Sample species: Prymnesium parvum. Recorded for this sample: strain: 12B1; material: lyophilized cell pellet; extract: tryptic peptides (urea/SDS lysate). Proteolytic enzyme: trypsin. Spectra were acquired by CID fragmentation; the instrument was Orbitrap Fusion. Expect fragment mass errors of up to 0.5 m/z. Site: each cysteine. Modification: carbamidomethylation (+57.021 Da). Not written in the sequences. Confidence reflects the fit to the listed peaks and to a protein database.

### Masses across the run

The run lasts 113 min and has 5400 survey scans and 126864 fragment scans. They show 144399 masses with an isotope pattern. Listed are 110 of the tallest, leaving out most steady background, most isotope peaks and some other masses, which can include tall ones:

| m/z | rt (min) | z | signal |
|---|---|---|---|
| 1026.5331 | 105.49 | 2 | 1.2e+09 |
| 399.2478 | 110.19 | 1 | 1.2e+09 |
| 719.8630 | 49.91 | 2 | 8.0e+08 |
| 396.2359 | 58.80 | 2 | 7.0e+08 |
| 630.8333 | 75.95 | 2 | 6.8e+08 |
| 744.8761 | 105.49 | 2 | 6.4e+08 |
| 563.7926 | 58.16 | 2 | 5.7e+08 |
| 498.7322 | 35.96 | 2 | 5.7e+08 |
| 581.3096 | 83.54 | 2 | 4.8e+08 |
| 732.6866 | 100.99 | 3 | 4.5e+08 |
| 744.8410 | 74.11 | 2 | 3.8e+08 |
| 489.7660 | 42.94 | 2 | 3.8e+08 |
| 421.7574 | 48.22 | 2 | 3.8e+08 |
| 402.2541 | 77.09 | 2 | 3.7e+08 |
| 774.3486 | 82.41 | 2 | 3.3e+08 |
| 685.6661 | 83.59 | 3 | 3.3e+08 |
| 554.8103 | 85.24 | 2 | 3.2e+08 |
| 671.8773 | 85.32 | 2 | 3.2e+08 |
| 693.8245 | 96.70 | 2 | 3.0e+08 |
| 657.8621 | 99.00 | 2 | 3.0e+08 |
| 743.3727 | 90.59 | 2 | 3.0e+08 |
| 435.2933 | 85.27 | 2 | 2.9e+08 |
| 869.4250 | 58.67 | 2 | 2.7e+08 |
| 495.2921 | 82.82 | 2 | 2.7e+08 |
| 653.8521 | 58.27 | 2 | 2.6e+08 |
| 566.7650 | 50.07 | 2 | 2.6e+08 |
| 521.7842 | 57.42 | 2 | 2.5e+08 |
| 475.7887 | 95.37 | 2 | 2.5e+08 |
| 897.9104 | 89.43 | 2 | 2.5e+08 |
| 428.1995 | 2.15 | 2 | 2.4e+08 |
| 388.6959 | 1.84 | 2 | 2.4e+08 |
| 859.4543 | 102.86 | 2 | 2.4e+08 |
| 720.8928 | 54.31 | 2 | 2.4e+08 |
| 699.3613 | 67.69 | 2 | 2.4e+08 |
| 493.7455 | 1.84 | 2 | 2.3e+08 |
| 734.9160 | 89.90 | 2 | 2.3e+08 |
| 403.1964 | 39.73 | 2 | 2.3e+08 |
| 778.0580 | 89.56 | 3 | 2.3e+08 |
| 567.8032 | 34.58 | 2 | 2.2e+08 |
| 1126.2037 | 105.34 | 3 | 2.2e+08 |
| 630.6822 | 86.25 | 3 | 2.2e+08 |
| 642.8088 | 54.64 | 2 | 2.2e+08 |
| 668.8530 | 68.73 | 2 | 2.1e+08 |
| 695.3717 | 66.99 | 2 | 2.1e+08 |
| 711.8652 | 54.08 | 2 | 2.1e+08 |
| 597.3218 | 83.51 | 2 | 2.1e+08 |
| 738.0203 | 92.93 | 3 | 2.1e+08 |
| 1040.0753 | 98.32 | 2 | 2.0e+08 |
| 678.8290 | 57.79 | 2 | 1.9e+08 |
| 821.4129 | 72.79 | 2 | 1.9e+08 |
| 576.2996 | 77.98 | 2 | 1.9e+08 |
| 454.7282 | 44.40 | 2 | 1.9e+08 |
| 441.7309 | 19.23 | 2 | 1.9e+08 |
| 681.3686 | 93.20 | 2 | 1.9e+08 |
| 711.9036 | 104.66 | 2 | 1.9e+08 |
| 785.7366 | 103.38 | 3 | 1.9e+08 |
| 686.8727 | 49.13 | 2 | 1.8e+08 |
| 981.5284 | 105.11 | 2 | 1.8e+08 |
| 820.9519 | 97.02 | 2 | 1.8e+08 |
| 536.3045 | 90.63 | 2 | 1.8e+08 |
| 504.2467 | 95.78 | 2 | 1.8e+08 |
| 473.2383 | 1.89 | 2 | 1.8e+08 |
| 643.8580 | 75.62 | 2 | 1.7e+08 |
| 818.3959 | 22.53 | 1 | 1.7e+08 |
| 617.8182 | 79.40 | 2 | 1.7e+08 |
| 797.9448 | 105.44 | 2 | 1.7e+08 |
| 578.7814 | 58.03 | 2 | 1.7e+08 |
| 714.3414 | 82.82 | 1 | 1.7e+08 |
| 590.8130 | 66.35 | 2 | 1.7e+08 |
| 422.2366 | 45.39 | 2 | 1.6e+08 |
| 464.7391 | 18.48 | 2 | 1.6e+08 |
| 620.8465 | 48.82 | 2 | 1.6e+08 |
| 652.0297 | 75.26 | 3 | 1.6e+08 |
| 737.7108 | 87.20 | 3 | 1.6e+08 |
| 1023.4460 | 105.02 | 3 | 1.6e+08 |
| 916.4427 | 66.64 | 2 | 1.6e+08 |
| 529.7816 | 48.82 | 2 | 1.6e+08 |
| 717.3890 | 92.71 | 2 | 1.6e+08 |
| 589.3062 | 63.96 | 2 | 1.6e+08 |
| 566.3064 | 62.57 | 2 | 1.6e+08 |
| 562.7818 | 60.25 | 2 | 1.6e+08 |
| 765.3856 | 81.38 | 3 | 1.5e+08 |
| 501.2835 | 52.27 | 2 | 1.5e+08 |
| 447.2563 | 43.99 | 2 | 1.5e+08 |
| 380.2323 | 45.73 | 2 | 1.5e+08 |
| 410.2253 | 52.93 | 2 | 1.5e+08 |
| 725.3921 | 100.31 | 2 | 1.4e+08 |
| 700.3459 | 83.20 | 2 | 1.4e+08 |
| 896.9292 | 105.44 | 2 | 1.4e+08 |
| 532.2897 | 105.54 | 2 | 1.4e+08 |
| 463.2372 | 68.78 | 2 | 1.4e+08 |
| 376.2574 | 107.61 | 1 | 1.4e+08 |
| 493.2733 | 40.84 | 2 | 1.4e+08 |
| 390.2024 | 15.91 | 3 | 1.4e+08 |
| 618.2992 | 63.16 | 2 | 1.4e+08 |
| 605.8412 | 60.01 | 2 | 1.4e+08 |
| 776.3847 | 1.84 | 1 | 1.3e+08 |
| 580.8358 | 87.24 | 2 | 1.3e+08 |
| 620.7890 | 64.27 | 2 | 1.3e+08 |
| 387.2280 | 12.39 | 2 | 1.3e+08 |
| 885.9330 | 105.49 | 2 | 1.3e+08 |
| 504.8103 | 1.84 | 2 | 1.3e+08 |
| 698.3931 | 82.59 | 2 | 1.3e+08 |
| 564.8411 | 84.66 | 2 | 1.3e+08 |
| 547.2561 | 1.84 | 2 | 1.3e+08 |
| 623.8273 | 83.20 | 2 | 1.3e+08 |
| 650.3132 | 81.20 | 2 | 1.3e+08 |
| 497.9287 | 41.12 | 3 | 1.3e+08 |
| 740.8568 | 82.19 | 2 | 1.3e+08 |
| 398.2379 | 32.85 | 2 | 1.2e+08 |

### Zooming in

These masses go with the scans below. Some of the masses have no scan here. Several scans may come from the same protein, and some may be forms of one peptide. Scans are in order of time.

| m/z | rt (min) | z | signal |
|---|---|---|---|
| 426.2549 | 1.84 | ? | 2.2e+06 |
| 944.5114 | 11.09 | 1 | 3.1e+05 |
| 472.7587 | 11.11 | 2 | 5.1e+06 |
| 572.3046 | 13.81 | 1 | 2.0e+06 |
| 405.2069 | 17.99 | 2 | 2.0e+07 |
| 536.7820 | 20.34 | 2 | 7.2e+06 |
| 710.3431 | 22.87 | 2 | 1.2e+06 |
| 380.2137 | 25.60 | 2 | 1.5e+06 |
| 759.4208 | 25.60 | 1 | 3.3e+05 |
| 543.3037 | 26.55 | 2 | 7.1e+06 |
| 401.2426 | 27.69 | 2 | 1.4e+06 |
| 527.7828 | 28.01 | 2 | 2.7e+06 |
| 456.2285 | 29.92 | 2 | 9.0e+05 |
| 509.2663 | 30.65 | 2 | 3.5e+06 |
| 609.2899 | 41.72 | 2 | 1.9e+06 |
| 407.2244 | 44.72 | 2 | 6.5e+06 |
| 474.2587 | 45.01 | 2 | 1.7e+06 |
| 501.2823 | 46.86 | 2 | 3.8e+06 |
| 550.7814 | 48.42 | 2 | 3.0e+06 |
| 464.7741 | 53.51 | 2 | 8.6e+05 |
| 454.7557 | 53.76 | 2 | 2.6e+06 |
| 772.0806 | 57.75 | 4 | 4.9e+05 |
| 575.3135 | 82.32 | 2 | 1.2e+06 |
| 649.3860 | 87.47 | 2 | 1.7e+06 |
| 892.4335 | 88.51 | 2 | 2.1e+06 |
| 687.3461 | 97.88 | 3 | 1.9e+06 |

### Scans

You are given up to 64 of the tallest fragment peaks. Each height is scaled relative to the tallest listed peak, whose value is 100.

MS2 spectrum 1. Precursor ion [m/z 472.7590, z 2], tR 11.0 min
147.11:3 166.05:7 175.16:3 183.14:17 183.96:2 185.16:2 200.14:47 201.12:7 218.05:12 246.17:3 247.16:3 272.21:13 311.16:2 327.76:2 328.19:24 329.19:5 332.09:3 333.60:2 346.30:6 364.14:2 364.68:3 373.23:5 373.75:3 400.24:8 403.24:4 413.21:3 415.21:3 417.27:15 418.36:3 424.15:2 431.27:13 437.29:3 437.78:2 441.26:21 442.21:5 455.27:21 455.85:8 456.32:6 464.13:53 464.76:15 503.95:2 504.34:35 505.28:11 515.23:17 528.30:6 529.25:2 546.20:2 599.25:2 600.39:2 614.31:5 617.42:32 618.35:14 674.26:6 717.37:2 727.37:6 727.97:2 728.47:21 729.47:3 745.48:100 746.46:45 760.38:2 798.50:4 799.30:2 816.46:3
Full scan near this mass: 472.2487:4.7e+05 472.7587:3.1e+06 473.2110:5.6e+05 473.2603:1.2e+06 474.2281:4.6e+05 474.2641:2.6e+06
Proposed peptide: AQQLSAQAK
How sure: 99%
Source protein: V-SNARE coiled-coil homology domain-containing protein (AB1Y20_018651, A0AB34JQJ9)
Annotated peaks: 147.11: y(1) | 218.05: y(2) | 346.30: y(3) | 417.27: y(4) | 504.34: y(5) | 617.42: y(6) | 745.48: y(7) | 373.23: y(7)²⁺ | 437.29: y(8)²⁺ | 200.14: b(2) | 328.19: b(3) | 441.26: b(4) | 528.30: b(5) | 727.37: b(7) | 798.50: b(8) | 400.24: y(4)-NH3 | 600.39: y(6)-NH3 | 728.47: y(7)-NH3 | 183.14: b(2)-NH3 | 311.16: b(3)-NH3 | 464.13: prec-H2O²⁺ | 418.36: y(4)+i | 442.21: b(4)+i | 505.28: y(5)+i | 529.25: b(5)+i | 618.35: y(6)+i | 729.47: y(7)-NH3+i | 746.46: y(7)+i | 799.30: b(8)+i

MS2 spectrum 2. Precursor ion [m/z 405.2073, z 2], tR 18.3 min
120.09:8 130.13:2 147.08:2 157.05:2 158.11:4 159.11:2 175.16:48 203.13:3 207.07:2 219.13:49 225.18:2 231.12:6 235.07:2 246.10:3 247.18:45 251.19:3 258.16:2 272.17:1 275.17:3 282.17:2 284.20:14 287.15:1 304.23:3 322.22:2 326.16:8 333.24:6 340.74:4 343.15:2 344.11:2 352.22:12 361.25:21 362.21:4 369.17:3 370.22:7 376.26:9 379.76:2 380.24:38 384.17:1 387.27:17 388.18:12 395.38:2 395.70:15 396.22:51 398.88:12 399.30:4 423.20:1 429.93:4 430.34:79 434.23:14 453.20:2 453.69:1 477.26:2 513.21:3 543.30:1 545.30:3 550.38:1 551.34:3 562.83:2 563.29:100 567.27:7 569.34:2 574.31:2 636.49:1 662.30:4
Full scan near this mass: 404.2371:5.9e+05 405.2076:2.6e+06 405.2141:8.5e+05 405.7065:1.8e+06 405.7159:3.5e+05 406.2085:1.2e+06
Proposed peptide: no peptide assigned

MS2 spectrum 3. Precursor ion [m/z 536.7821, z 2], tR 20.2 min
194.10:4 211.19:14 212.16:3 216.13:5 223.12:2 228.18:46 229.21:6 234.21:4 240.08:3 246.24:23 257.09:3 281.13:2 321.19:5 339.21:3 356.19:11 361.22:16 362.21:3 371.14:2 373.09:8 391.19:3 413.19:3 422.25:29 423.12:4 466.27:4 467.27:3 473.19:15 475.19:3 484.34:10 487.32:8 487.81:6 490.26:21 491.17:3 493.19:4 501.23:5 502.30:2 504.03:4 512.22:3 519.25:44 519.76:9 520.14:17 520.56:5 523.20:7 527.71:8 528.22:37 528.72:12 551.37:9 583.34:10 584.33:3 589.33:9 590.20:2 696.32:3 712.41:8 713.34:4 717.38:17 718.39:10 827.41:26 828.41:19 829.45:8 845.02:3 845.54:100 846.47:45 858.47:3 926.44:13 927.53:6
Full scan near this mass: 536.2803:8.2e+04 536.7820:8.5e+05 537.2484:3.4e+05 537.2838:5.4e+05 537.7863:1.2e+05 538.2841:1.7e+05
Proposed peptide: VQQQVEDVK
How sure: 99%
Source protein: V-SNARE coiled-coil homology domain-containing protein (AB1Y20_018651, A0AB34JQJ9)
Annotated peaks: 246.24: y(2) | 361.22: y(3) | 490.26: y(4) | 589.33: y(5) | 717.38: y(6) | 845.54: y(7) | 487.32: y(8)²⁺ | 228.18: b(2) | 356.19: b(3) | 484.34: b(4) | 583.34: b(5) | 712.41: b(6) | 827.41: b(7) | 926.44: b(8) | 473.19: y(4)-NH3 | 211.19: b(2)-NH3 | 339.21: b(3)-NH3 | 466.27: b(4)-H2O | 528.22: prec-H2O²⁺ | 362.21: y(3)+i | 491.17: y(4)+i | 584.33: b(5)+i | 590.20: y(5)+i | 713.34: b(6)+i | 846.47: y(7)+i | 927.53: b(8)+i

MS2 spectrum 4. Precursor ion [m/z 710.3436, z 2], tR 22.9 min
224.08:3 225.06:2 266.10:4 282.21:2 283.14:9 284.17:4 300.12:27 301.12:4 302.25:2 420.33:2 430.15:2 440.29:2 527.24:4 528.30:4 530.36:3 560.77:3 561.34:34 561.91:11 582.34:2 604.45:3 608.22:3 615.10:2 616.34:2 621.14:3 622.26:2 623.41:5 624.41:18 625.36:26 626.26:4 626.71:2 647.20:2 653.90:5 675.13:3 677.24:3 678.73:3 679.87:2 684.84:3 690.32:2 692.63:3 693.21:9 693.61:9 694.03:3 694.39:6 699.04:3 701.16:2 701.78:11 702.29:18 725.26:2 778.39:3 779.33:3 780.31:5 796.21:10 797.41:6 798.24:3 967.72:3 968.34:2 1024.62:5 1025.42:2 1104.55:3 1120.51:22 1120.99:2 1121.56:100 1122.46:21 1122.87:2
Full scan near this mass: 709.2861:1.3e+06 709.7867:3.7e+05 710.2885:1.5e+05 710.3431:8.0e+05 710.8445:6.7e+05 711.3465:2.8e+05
Proposed peptide: NGQPGPSSAPPPADK
How sure: 90%
Source protein: V-SNARE coiled-coil homology domain-containing protein (AB1Y20_018651, A0AB34JQJ9)
Annotated peaks: 430.15: y(4) | 527.24: y(5) | 624.41: y(6) | 1120.51: y(12) | 560.77: y(12)²⁺ | 300.12: b(3) | 725.26: b(8) | 796.21: b(9) | 677.24: y(7)-H2O | 282.21: b(3)-H2O | 283.14: b(3)-NH3 | 621.14: b(7)-NH3 | 778.39: b(9)-H2O | 779.33: b(9)-NH3 | 702.29: prec-NH3²⁺

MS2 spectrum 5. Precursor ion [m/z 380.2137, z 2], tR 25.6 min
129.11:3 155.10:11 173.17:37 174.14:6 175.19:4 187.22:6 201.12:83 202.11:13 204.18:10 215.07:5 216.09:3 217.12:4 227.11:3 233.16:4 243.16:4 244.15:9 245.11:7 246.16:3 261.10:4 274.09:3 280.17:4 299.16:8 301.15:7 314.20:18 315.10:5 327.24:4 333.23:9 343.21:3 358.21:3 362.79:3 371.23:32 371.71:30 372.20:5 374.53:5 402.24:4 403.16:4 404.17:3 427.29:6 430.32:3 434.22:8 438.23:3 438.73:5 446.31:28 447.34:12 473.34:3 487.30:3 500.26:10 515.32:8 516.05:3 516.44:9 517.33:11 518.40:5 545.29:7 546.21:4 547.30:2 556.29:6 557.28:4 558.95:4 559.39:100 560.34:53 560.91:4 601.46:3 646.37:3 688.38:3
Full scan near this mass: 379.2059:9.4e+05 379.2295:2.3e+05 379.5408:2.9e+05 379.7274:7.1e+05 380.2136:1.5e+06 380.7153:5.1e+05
Proposed peptide: AEILEGK
How sure: 90%
Competing matches: AELLEGK - 5%
Source protein: V-SNARE coiled-coil homology domain-containing protein (AB1Y20_018651, A0AB34JQJ9)
Annotated peaks (top candidate): 204.18: y(2) | 333.23: y(3) | 446.31: y(4) | 559.39: y(5) | 688.38: y(6) | 201.12: b(2) | 314.20: b(3) | 427.29: b(4) | 556.29: b(5) | 129.11: y(1)-H2O | 173.17: a(2) | 371.23: prec-H2O²⁺

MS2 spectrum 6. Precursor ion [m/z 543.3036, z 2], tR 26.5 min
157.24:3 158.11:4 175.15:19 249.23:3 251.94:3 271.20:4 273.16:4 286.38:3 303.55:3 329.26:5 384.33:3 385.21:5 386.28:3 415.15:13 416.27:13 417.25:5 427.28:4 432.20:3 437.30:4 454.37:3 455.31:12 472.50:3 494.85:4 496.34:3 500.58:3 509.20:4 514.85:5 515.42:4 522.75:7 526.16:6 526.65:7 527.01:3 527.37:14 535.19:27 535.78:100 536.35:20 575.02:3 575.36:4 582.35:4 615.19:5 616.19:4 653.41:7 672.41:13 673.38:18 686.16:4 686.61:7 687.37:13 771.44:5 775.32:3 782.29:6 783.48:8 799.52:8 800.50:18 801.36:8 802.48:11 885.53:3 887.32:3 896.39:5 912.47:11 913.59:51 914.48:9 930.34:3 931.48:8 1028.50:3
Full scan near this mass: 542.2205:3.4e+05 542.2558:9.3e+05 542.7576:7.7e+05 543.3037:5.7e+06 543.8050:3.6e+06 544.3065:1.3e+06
Proposed peptide: no reliable match

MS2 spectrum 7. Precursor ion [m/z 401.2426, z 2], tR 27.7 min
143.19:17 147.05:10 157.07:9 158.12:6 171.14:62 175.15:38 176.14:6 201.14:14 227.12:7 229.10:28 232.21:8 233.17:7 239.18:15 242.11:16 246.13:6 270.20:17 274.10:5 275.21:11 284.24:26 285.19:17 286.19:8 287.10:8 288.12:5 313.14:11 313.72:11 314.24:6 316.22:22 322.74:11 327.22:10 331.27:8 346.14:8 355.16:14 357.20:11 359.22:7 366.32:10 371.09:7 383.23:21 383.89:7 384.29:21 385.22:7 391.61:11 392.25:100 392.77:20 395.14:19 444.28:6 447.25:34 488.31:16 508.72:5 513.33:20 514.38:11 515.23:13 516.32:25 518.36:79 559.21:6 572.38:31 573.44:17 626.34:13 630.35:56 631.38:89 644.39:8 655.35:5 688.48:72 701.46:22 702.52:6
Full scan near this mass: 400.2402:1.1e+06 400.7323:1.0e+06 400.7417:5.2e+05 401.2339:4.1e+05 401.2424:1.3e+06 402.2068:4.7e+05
Proposed peptide: IGLATAQK
How sure: 99%
Source protein: Elongation factor Ts, mitochondrial (AB1Y20_003886, A0AB34J8J9)
Annotated peaks: 147.05: y(1) | 275.21: y(2) | 346.14: y(3) | 447.25: y(4) | 518.36: y(5) | 631.38: y(6) | 316.22: y(6)²⁺ | 688.48: y(7) | 171.14: b(2) | 284.24: b(3) | 655.35: b(7) | 143.19: a(2) | 392.25: prec-H2O²⁺

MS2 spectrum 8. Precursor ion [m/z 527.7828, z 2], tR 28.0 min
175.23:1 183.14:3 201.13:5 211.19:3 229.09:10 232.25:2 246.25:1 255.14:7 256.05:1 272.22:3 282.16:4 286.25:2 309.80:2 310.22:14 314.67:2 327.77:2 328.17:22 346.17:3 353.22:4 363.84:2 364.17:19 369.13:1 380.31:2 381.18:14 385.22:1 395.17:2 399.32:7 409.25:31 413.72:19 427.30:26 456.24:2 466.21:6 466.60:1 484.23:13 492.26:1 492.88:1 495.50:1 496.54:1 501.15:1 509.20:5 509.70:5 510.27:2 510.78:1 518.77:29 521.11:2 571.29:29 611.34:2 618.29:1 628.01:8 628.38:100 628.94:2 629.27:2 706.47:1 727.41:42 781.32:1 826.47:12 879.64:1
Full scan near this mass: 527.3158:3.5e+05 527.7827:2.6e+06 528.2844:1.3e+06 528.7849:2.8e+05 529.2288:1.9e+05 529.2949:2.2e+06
Proposed peptide: EVVVGPQNGR
How sure: 99%
Source protein: NADH dehydrogenase [ubiquinone] flavoprotein 2, mitochondrial (AB1Y20_020482, A0AB34JTT0)
Annotated peaks: 232.25: y(2) | 346.17: y(3) | 571.29: y(5) | 628.38: y(6) | 727.41: y(7) | 364.17: y(7)²⁺ | 826.47: y(8) | 413.72: y(8)²⁺ | 229.09: b(2) | 328.17: b(3) | 427.30: b(4) | 484.23: b(5) | 211.19: b(2)-H2O | 310.22: b(3)-H2O | 409.25: b(4)-H2O | 466.21: b(5)-H2O | 201.13: a(2) | 399.32: a(4) | 518.77: prec-H2O²⁺

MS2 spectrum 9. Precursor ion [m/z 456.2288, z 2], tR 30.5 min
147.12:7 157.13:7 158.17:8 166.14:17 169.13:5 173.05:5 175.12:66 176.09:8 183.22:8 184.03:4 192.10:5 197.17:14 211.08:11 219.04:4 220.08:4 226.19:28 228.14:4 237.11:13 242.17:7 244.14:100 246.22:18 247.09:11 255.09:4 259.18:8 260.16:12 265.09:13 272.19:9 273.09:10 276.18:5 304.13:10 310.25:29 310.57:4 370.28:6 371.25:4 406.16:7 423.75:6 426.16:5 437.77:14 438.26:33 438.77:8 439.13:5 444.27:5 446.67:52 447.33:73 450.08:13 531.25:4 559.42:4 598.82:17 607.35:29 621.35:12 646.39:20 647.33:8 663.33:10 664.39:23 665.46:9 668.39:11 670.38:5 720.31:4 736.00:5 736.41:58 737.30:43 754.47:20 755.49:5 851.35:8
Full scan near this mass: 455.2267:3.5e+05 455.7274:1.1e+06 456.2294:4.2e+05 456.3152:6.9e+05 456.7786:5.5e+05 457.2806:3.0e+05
Proposed peptide: none found

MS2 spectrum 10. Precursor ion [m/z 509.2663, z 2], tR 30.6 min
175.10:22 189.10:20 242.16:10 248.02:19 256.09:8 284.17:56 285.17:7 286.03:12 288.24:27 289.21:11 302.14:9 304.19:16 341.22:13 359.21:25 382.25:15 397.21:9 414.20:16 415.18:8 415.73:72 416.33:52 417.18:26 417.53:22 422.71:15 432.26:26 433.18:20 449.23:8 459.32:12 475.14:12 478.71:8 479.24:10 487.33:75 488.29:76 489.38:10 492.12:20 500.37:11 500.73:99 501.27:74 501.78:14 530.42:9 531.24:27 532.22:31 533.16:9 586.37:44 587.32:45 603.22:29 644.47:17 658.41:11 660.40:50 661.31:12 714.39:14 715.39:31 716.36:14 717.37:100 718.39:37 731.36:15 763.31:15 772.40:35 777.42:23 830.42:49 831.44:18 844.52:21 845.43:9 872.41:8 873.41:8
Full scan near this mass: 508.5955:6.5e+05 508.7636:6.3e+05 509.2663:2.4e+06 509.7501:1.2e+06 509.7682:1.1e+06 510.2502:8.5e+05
Proposed peptide: SSEGAVAQIR
How sure: 99%
Source protein: Thioredoxin domain-containing protein (AB1Y20_001130, A0AB34KCP5)
Annotated peaks: 288.24: y(2) | 416.33: y(3) | 487.33: y(4) | 586.37: y(5) | 714.39: y(7) | 304.19: b(3) | 432.26: b(5) | 531.24: b(6) | 286.03: b(3)-H2O | 414.20: b(5)-H2O | 175.10: b(2) or y(1) | 500.37: prec-H2O²⁺

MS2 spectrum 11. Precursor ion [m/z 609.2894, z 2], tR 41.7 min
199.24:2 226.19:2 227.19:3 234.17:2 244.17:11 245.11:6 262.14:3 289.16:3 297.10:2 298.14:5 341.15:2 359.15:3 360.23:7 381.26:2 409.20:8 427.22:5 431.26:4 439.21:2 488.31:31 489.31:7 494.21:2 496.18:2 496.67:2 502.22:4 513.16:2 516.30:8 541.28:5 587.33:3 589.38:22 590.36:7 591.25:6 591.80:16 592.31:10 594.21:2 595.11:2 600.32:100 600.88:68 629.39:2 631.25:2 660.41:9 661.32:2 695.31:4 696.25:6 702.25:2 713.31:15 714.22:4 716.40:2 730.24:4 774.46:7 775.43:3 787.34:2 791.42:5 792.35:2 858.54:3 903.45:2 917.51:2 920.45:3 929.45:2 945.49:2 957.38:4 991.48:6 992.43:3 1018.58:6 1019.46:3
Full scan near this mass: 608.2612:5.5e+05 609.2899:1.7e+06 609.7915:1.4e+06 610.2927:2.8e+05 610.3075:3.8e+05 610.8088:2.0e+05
Proposed peptide: QADENATPFPK
How sure: 99%
Source protein: NADH dehydrogenase [ubiquinone] flavoprotein 2, mitochondrial (AB1Y20_020482, A0AB34JTT0)
Annotated peaks: 244.17: y(2) | 488.31: y(4) | 589.38: y(5) | 660.41: y(6) | 774.46: y(7) | 1018.58: y(9) | 730.24: b(7) | 227.19: y(2)-NH3 | 298.14: b(3)-NH3 | 427.22: b(4)-NH3 | 541.28: b(5)-NH3 | 713.31: b(7)-NH3 | 957.38: b(9)-NH3 | 600.32: prec-H2O²⁺ | 489.31: y(4)+i | 590.36: y(5)+i | 661.32: y(6)+i | 714.22: b(7)-NH3+i | 775.43: y(7)+i | 1019.46: y(9)+i

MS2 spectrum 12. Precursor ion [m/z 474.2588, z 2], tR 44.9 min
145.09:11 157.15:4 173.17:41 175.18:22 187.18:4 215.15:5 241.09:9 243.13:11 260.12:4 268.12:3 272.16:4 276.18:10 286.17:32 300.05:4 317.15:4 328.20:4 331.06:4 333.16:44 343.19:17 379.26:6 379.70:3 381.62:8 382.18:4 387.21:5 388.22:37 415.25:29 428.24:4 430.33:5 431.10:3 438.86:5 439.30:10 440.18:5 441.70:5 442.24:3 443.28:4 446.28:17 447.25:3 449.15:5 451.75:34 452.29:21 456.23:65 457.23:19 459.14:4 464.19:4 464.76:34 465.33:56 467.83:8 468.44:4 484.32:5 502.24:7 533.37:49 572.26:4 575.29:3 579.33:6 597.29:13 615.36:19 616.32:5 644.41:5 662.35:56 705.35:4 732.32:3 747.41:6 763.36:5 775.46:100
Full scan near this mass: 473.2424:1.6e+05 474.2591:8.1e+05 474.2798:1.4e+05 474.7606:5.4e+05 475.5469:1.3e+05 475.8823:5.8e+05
Proposed peptide: TALESLGTR
How sure: 99%
Source protein: Elongation factor Ts, mitochondrial (AB1Y20_003886, A0AB34J8J9)
Annotated peaks: 175.18: y(1) | 276.18: y(2) | 333.16: y(3) | 446.28: y(4) | 533.37: y(5) | 662.35: y(6) | 775.46: y(7) | 388.22: y(7)²⁺ | 173.17: b(2) | 286.17: b(3) | 415.25: b(4) | 502.24: b(5) | 615.36: b(6) | 157.15: y(1)-H2O | 428.24: y(4)-H2O | 268.12: b(3)-H2O | 484.32: b(5)-H2O | 597.29: b(6)-H2O | 145.09: a(2) | 465.33: prec-H2O²⁺ | 447.25: y(4)+i | 616.32: b(6)+i

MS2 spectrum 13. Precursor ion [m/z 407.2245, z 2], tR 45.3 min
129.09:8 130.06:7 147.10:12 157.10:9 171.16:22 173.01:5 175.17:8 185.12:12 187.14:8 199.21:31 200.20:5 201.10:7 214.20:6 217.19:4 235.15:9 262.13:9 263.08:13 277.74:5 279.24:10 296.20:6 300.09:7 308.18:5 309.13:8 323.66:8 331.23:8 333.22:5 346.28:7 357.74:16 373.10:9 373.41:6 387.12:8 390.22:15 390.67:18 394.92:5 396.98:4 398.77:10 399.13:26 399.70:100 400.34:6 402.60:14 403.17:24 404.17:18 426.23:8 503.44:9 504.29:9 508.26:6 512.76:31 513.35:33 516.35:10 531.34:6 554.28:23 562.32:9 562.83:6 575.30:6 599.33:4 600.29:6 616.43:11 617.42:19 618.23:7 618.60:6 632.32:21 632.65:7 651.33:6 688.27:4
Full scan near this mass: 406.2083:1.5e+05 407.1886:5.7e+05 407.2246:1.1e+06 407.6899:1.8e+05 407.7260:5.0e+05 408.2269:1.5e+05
Proposed peptide: no reliable match

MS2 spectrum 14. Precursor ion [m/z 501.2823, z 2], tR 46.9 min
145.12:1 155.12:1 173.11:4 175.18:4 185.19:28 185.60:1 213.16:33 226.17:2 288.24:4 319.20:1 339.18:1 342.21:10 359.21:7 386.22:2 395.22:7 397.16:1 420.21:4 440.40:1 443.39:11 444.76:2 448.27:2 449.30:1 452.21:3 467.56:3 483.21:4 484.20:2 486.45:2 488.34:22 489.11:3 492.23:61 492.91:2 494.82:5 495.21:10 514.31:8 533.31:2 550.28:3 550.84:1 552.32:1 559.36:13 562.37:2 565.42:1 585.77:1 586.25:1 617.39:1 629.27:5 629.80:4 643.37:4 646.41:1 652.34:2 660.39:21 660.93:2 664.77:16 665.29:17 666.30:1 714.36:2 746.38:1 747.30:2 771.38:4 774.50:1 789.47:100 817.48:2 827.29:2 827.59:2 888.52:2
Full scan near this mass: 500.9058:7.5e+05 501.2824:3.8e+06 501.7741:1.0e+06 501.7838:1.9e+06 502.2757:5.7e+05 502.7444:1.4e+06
Proposed peptide: LVETAEALR
How sure: 99%
Source protein: Thioredoxin domain-containing protein (AB1Y20_001130, A0AB34KCP5)
Annotated peaks: 175.18: y(1) | 288.24: y(2) | 359.21: y(3) | 488.34: y(4) | 559.36: y(5) | 660.39: y(6) | 789.47: y(7) | 395.22: y(7)²⁺ | 888.52: y(8) | 444.76: y(8)²⁺ | 213.16: b(2) | 342.21: b(3) | 443.39: b(4) | 514.31: b(5) | 714.36: b(7) | 827.59: b(8) | 771.38: y(7)-H2O | 185.19: a(2) | 492.23: prec-H2O²⁺

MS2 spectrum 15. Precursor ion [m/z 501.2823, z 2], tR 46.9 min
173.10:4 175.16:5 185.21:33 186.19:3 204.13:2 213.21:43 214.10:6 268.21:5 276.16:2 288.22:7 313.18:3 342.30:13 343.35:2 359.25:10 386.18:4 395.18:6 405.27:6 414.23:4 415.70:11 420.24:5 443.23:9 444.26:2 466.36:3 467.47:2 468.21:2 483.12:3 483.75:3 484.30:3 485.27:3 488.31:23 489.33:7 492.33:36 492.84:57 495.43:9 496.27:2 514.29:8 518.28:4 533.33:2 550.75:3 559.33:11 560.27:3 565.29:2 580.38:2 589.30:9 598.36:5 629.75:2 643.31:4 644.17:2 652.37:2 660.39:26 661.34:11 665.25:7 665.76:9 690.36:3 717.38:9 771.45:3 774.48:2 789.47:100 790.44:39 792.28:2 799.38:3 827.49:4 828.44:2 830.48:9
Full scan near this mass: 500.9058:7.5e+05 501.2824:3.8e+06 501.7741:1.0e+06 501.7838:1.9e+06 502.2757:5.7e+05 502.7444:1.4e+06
Same precursor as scan 14 and at about the same time. The peaks in common include that scan's y(1), y(2), y(3), y(4), y(5), y(6), y(7) and y(7)²⁺.
Proposed peptide: LVETAEALR
How sure: 99%
Source protein: Thioredoxin domain-containing protein (AB1Y20_001130, A0AB34KCP5)
Annotated peaks: 175.16: y(1) | 288.22: y(2) | 359.25: y(3) | 488.31: y(4) | 559.33: y(5) | 660.39: y(6) | 789.47: y(7) | 395.18: y(7)²⁺ | 213.21: b(2) | 342.30: b(3) | 443.23: b(4) | 514.29: b(5) | 827.49: b(8) | 771.45: y(7)-H2O | 185.21: a(2) | 492.33: prec-H2O²⁺ | 444.26: b(4)+i | 489.33: y(4)+i | 560.27: y(5)+i | 661.34: y(6)+i | 790.44: y(7)+i | 828.44: b(8)+i

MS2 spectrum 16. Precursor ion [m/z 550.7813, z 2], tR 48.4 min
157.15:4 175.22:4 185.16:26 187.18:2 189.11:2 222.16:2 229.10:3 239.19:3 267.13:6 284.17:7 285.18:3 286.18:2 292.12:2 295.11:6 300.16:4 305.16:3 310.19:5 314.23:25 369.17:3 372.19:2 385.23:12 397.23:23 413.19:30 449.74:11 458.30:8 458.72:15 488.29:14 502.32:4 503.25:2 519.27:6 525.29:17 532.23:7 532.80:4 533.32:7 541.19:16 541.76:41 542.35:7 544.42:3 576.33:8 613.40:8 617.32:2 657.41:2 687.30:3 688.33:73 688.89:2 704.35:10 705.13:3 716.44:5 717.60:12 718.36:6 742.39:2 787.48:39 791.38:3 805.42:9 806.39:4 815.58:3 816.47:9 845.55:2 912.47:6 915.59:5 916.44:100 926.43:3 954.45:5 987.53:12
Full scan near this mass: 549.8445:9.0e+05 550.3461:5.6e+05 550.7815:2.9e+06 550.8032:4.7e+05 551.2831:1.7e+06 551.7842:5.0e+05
Proposed peptide: LAEVYQSYK
How sure: 99%
Source protein: Thioredoxin domain-containing protein (AB1Y20_001130, A0AB34KCP5)
Annotated peaks: 310.19: y(2) | 397.23: y(3) | 525.29: y(4) | 688.33: y(5) | 787.48: y(6) | 916.44: y(7) | 458.72: y(7)²⁺ | 987.53: y(8) | 185.16: b(2) | 314.23: b(3) | 413.19: b(4) | 576.33: b(5) | 704.35: b(6) | 791.38: b(7) | 954.45: b(8) | 292.12: y(2)-H2O | 449.74: y(7)-H2O²⁺ | 687.30: b(6)-NH3 | 157.15: a(2) | 385.23: a(4) or y(6)-H2O²⁺ | 541.76: prec-H2O²⁺

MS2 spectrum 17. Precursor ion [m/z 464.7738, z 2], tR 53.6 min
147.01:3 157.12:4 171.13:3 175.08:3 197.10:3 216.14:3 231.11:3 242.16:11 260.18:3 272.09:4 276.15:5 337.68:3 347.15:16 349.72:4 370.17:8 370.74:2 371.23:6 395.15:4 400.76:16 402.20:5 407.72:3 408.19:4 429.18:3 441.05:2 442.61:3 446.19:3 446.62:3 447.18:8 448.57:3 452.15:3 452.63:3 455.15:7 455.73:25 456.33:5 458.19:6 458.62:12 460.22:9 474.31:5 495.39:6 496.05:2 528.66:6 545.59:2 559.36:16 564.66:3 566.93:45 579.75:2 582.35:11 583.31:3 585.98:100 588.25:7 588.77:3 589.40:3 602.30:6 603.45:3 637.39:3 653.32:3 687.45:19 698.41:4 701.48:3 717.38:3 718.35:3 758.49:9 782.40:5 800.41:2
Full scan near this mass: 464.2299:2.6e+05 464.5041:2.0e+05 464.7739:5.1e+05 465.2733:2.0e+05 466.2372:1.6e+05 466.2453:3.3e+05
Proposed peptide: AGLQVLAEK
How sure: 99%
Source protein: Transcription elongation factor spt6 (AB1Y20_004385, A0AB34IWD6)
Annotated peaks: 147.01: y(1) | 276.15: y(2) | 347.15: y(3) | 460.22: y(4) | 559.36: y(5) | 687.45: y(6) | 800.41: y(7) | 400.76: y(7)²⁺ | 242.16: b(3) | 370.17: b(4) | 582.35: b(6) | 653.32: b(7) | 782.40: b(8) | 455.73: prec-H2O²⁺ | 583.31: b(6)+i

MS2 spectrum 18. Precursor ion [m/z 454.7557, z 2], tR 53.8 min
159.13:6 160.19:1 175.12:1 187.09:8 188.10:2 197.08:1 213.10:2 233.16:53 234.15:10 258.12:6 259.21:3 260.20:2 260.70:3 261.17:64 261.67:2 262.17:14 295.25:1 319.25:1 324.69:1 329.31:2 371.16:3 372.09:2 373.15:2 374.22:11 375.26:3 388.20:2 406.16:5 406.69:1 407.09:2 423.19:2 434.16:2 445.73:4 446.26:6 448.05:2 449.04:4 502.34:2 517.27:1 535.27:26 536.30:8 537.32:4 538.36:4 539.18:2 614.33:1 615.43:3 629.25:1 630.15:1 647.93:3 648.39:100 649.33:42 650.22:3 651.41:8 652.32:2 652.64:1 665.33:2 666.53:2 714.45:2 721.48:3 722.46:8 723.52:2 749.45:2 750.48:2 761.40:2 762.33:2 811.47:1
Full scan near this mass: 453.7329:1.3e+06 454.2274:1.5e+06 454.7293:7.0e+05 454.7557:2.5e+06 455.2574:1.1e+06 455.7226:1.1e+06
Proposed peptide: FLISETAK
How sure: 90%
Annotated peaks: 535.27: y(5) | 648.39: y(6) | 761.40: y(7) | 261.17: b(2) | 374.22: b(3) | 233.16: a(2) | 445.73: prec-H2O²⁺ | 375.26: b(3)+i | 536.30: y(5)+i | 649.33: y(6)+i

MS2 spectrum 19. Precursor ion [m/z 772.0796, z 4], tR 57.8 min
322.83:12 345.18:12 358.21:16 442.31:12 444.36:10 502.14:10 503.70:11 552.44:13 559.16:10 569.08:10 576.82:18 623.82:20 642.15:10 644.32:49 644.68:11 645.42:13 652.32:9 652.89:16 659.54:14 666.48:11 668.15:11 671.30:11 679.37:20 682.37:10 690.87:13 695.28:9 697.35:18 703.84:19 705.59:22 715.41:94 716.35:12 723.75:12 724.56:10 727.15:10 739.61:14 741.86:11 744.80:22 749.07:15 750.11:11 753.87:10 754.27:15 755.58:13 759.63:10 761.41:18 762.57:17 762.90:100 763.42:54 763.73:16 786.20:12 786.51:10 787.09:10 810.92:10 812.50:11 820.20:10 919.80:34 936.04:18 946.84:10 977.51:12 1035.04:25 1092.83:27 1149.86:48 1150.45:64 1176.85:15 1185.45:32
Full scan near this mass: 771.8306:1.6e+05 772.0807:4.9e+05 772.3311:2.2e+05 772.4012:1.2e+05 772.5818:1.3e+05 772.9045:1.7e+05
Proposed peptide: KGASSAAAAADDDDDDDIFVQKEDEQDSR with an M+1 precursor
How sure: 90%
Source protein: Transcription elongation factor spt6 (AB1Y20_004385, A0AB34IWD6)
Annotated peaks: 919.80: y(15)²⁺ | 977.51: y(16)²⁺ | 1035.04: y(17)²⁺ | 1092.83: y(18)²⁺ | 1150.45: y(19)²⁺ | 1185.45: y(20)²⁺ | 502.14: b(6) | 644.32: b(8) | 322.83: b(8)²⁺ | 715.41: b(9) | 358.21: b(9)²⁺ | 786.20: b(10) | 623.82: b(14)²⁺ | 697.35: b(9)-H2O | 716.35: b(9)+i

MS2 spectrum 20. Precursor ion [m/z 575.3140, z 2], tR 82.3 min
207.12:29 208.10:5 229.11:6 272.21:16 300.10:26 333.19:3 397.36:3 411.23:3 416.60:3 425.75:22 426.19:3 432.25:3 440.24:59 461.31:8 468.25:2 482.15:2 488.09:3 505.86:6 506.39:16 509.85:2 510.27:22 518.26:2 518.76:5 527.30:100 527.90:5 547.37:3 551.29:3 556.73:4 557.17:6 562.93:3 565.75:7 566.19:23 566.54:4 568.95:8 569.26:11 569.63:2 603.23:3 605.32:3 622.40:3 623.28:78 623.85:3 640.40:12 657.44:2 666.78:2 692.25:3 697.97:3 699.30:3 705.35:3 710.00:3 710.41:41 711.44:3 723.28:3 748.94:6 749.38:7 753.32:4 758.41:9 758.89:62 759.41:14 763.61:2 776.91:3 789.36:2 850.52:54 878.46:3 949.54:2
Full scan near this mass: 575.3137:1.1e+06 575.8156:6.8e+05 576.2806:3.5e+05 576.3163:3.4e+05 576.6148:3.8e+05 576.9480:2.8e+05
Proposed peptide: [+42.0106]-ADAPLLSPAPR
How sure: 99%
Source protein: Cation efflux protein transmembrane domain-containing protein (AB1Y20_010801, A0AB34IQI1)
Annotated peaks: 272.21: y(2) | 440.24: y(4) | 527.30: y(5) | 640.40: y(6) | 850.52: y(8) | 425.75: y(8)²⁺ | 461.31: y(9)²⁺ | 229.11: b(2) | 300.10: b(3) | 510.27: b(5) | 623.28: b(6) | 710.41: b(7) | 878.46: b(9) | 622.40: y(6)-H2O | 605.32: b(6)-H2O | 789.36: b(8)-H2O | 566.19: prec-H2O²⁺ | 711.44: b(7)+i

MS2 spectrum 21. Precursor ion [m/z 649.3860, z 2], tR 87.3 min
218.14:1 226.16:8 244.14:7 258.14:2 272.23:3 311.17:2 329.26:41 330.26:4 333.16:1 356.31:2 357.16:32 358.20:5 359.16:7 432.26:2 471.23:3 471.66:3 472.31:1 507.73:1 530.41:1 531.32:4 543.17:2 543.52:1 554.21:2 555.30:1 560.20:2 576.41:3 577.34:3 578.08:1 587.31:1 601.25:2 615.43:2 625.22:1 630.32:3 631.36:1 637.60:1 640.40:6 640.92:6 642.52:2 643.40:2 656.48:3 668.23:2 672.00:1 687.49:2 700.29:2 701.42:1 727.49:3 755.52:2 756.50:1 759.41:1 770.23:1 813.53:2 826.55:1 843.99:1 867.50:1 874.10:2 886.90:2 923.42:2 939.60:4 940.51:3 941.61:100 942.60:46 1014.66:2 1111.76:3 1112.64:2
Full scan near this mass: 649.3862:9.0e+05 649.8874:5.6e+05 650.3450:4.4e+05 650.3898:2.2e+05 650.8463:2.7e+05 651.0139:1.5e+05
Proposed peptide: VSGIPTLVVVDAK
How sure: 99%
Source protein: Thioredoxin domain-containing protein (AB1Y20_001130, A0AB34KCP5)
Annotated peaks: 531.32: y(5) | 630.32: y(6) | 941.61: y(9) | 471.23: y(9)²⁺ | 1111.76: y(11) | 244.14: b(3) | 357.16: b(4) | 226.16: b(3)-H2O | 329.26: a(4) | 358.20: b(4)+i | 631.36: y(6)+i | 942.60: y(9)+i | 1112.64: y(11)+i

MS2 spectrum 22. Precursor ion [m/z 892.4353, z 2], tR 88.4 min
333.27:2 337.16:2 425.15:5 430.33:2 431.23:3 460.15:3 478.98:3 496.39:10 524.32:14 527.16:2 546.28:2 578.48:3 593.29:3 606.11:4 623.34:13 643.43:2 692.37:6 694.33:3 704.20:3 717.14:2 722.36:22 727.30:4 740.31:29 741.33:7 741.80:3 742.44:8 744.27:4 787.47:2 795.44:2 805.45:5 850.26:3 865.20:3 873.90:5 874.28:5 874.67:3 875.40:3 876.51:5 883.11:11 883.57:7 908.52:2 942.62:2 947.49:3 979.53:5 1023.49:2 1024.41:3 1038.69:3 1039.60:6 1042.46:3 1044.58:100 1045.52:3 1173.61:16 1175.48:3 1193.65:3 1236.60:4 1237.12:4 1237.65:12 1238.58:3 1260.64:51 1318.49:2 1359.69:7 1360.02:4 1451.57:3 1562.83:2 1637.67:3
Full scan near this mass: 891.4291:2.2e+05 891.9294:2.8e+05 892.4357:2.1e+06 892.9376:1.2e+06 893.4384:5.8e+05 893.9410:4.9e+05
Proposed peptide: GGFYVSEPAALTEESVK
How sure: 99%
Source protein: Thioredoxin domain-containing protein (AB1Y20_001130, A0AB34KCP5)
Annotated peaks: 333.27: y(3) | 692.37: y(6) | 805.45: y(7) | 876.51: y(8) | 947.49: y(9) | 1044.58: y(10) | 1173.61: y(11) | 1260.64: y(12) | 1359.69: y(13) | 425.15: b(4) | 524.32: b(5) | 740.31: b(7) | 908.52: b(9) | 979.53: b(10) | 1193.65: b(12) | 1451.57: b(14) | 1637.67: b(16) | 787.47: y(7)-H2O | 593.29: b(6)-H2O | 722.36: b(7)-H2O | 496.39: a(5) | 883.11: prec-H2O²⁺ | 741.33: b(7)+i | 1045.52: y(10)+i

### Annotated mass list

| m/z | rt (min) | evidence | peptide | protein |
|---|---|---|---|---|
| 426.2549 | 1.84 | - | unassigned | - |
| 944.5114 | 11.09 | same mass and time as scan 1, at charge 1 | AQQLSAQAK | V-SNARE coiled-coil homology domain-containing protein (A0AB34JQJ9) |
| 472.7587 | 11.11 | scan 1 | AQQLSAQAK | V-SNARE coiled-coil homology domain-containing protein (A0AB34JQJ9) |
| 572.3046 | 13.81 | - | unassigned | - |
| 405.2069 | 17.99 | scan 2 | unassigned | - |
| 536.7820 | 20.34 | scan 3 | VQQQVEDVK | V-SNARE coiled-coil homology domain-containing protein (A0AB34JQJ9) |
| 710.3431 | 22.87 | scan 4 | NGQPGPSSAPPPADK | V-SNARE coiled-coil homology domain-containing protein (A0AB34JQJ9) |
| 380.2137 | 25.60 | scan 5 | AEILEGK | V-SNARE coiled-coil homology domain-containing protein (A0AB34JQJ9) |
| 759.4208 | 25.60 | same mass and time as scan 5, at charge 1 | AEILEGK | V-SNARE coiled-coil homology domain-containing protein (A0AB34JQJ9) |
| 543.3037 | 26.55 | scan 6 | unassigned | - |
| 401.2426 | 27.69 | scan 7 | IGLATAQK | Elongation factor Ts, mitochondrial (A0AB34J8J9) |
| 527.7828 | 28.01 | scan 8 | EVVVGPQNGR | NADH dehydrogenase [ubiquinone] flavoprotein 2, mitochondrial (A0AB34JTT0) |
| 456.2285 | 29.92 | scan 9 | unassigned | - |
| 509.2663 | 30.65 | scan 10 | SSEGAVAQIR | Thioredoxin domain-containing protein (A0AB34KCP5) |
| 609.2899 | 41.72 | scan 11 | QADENATPFPK | NADH dehydrogenase [ubiquinone] flavoprotein 2, mitochondrial (A0AB34JTT0) |
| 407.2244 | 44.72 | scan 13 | unassigned | - |
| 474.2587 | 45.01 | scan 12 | TALESLGTR | Elongation factor Ts, mitochondrial (A0AB34J8J9) |
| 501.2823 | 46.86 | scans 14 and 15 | LVETAEALR | Thioredoxin domain-containing protein (A0AB34KCP5) |
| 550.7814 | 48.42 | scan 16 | LAEVYQSYK | Thioredoxin domain-containing protein (A0AB34KCP5) |
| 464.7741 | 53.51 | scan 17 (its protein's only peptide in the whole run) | AGLQVLAEK | Transcription elongation factor spt6 (A0AB34IWD6) (rests on one peptide) |
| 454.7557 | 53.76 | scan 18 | FLISETAK | - |
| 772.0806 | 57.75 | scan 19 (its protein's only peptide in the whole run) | KGASSAAAAADDDDDDDIFVQKEDEQDSR with an M+1 precursor | Transcription elongation factor spt6 (A0AB34IWD6) (rests on one peptide) |
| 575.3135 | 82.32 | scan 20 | [+42.0106]-ADAPLLSPAPR | Cation efflux protein transmembrane domain-containing protein (A0AB34IQI1) |
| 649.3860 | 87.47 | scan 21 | VSGIPTLVVVDAK | Thioredoxin domain-containing protein (A0AB34KCP5) |
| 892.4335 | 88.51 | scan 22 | GGFYVSEPAALTEESVK | Thioredoxin domain-containing protein (A0AB34KCP5) |
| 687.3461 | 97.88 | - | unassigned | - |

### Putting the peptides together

- Scans 1, 3, 4 and 5: 4 peptides of V-SNARE coiled-coil homology domain-containing protein (AB1Y20_018651, A0AB34JQJ9). These scans cover residues 5-19, 23-31 and 48-63 of its 154 residues.
- Scans 7 and 12: 2 peptides of Elongation factor Ts, mitochondrial (AB1Y20_003886, A0AB34J8J9). These scans cover residues 81-88 and 231-239 of its 346 residues.
- Scans 8 and 11: 2 peptides of NADH dehydrogenase [ubiquinone] flavoprotein 2, mitochondrial (AB1Y20_020482, A0AB34JTT0). These scans cover residues 103-113 and 241-250 of its 280 residues.
- Scans 10, 14, 15, 16, 21 and 22: 5 peptides of Thioredoxin domain-containing protein (AB1Y20_001130, A0AB34KCP5). These scans cover residues 47-55, 104-116, 191-199, 341-350 and 373-389 of its 407 residues.
- Scans 17 and 19: 2 peptides of Transcription elongation factor spt6 (AB1Y20_004385, A0AB34IWD6). These scans cover residues 60-88 and 584-592 of its 1832 residues.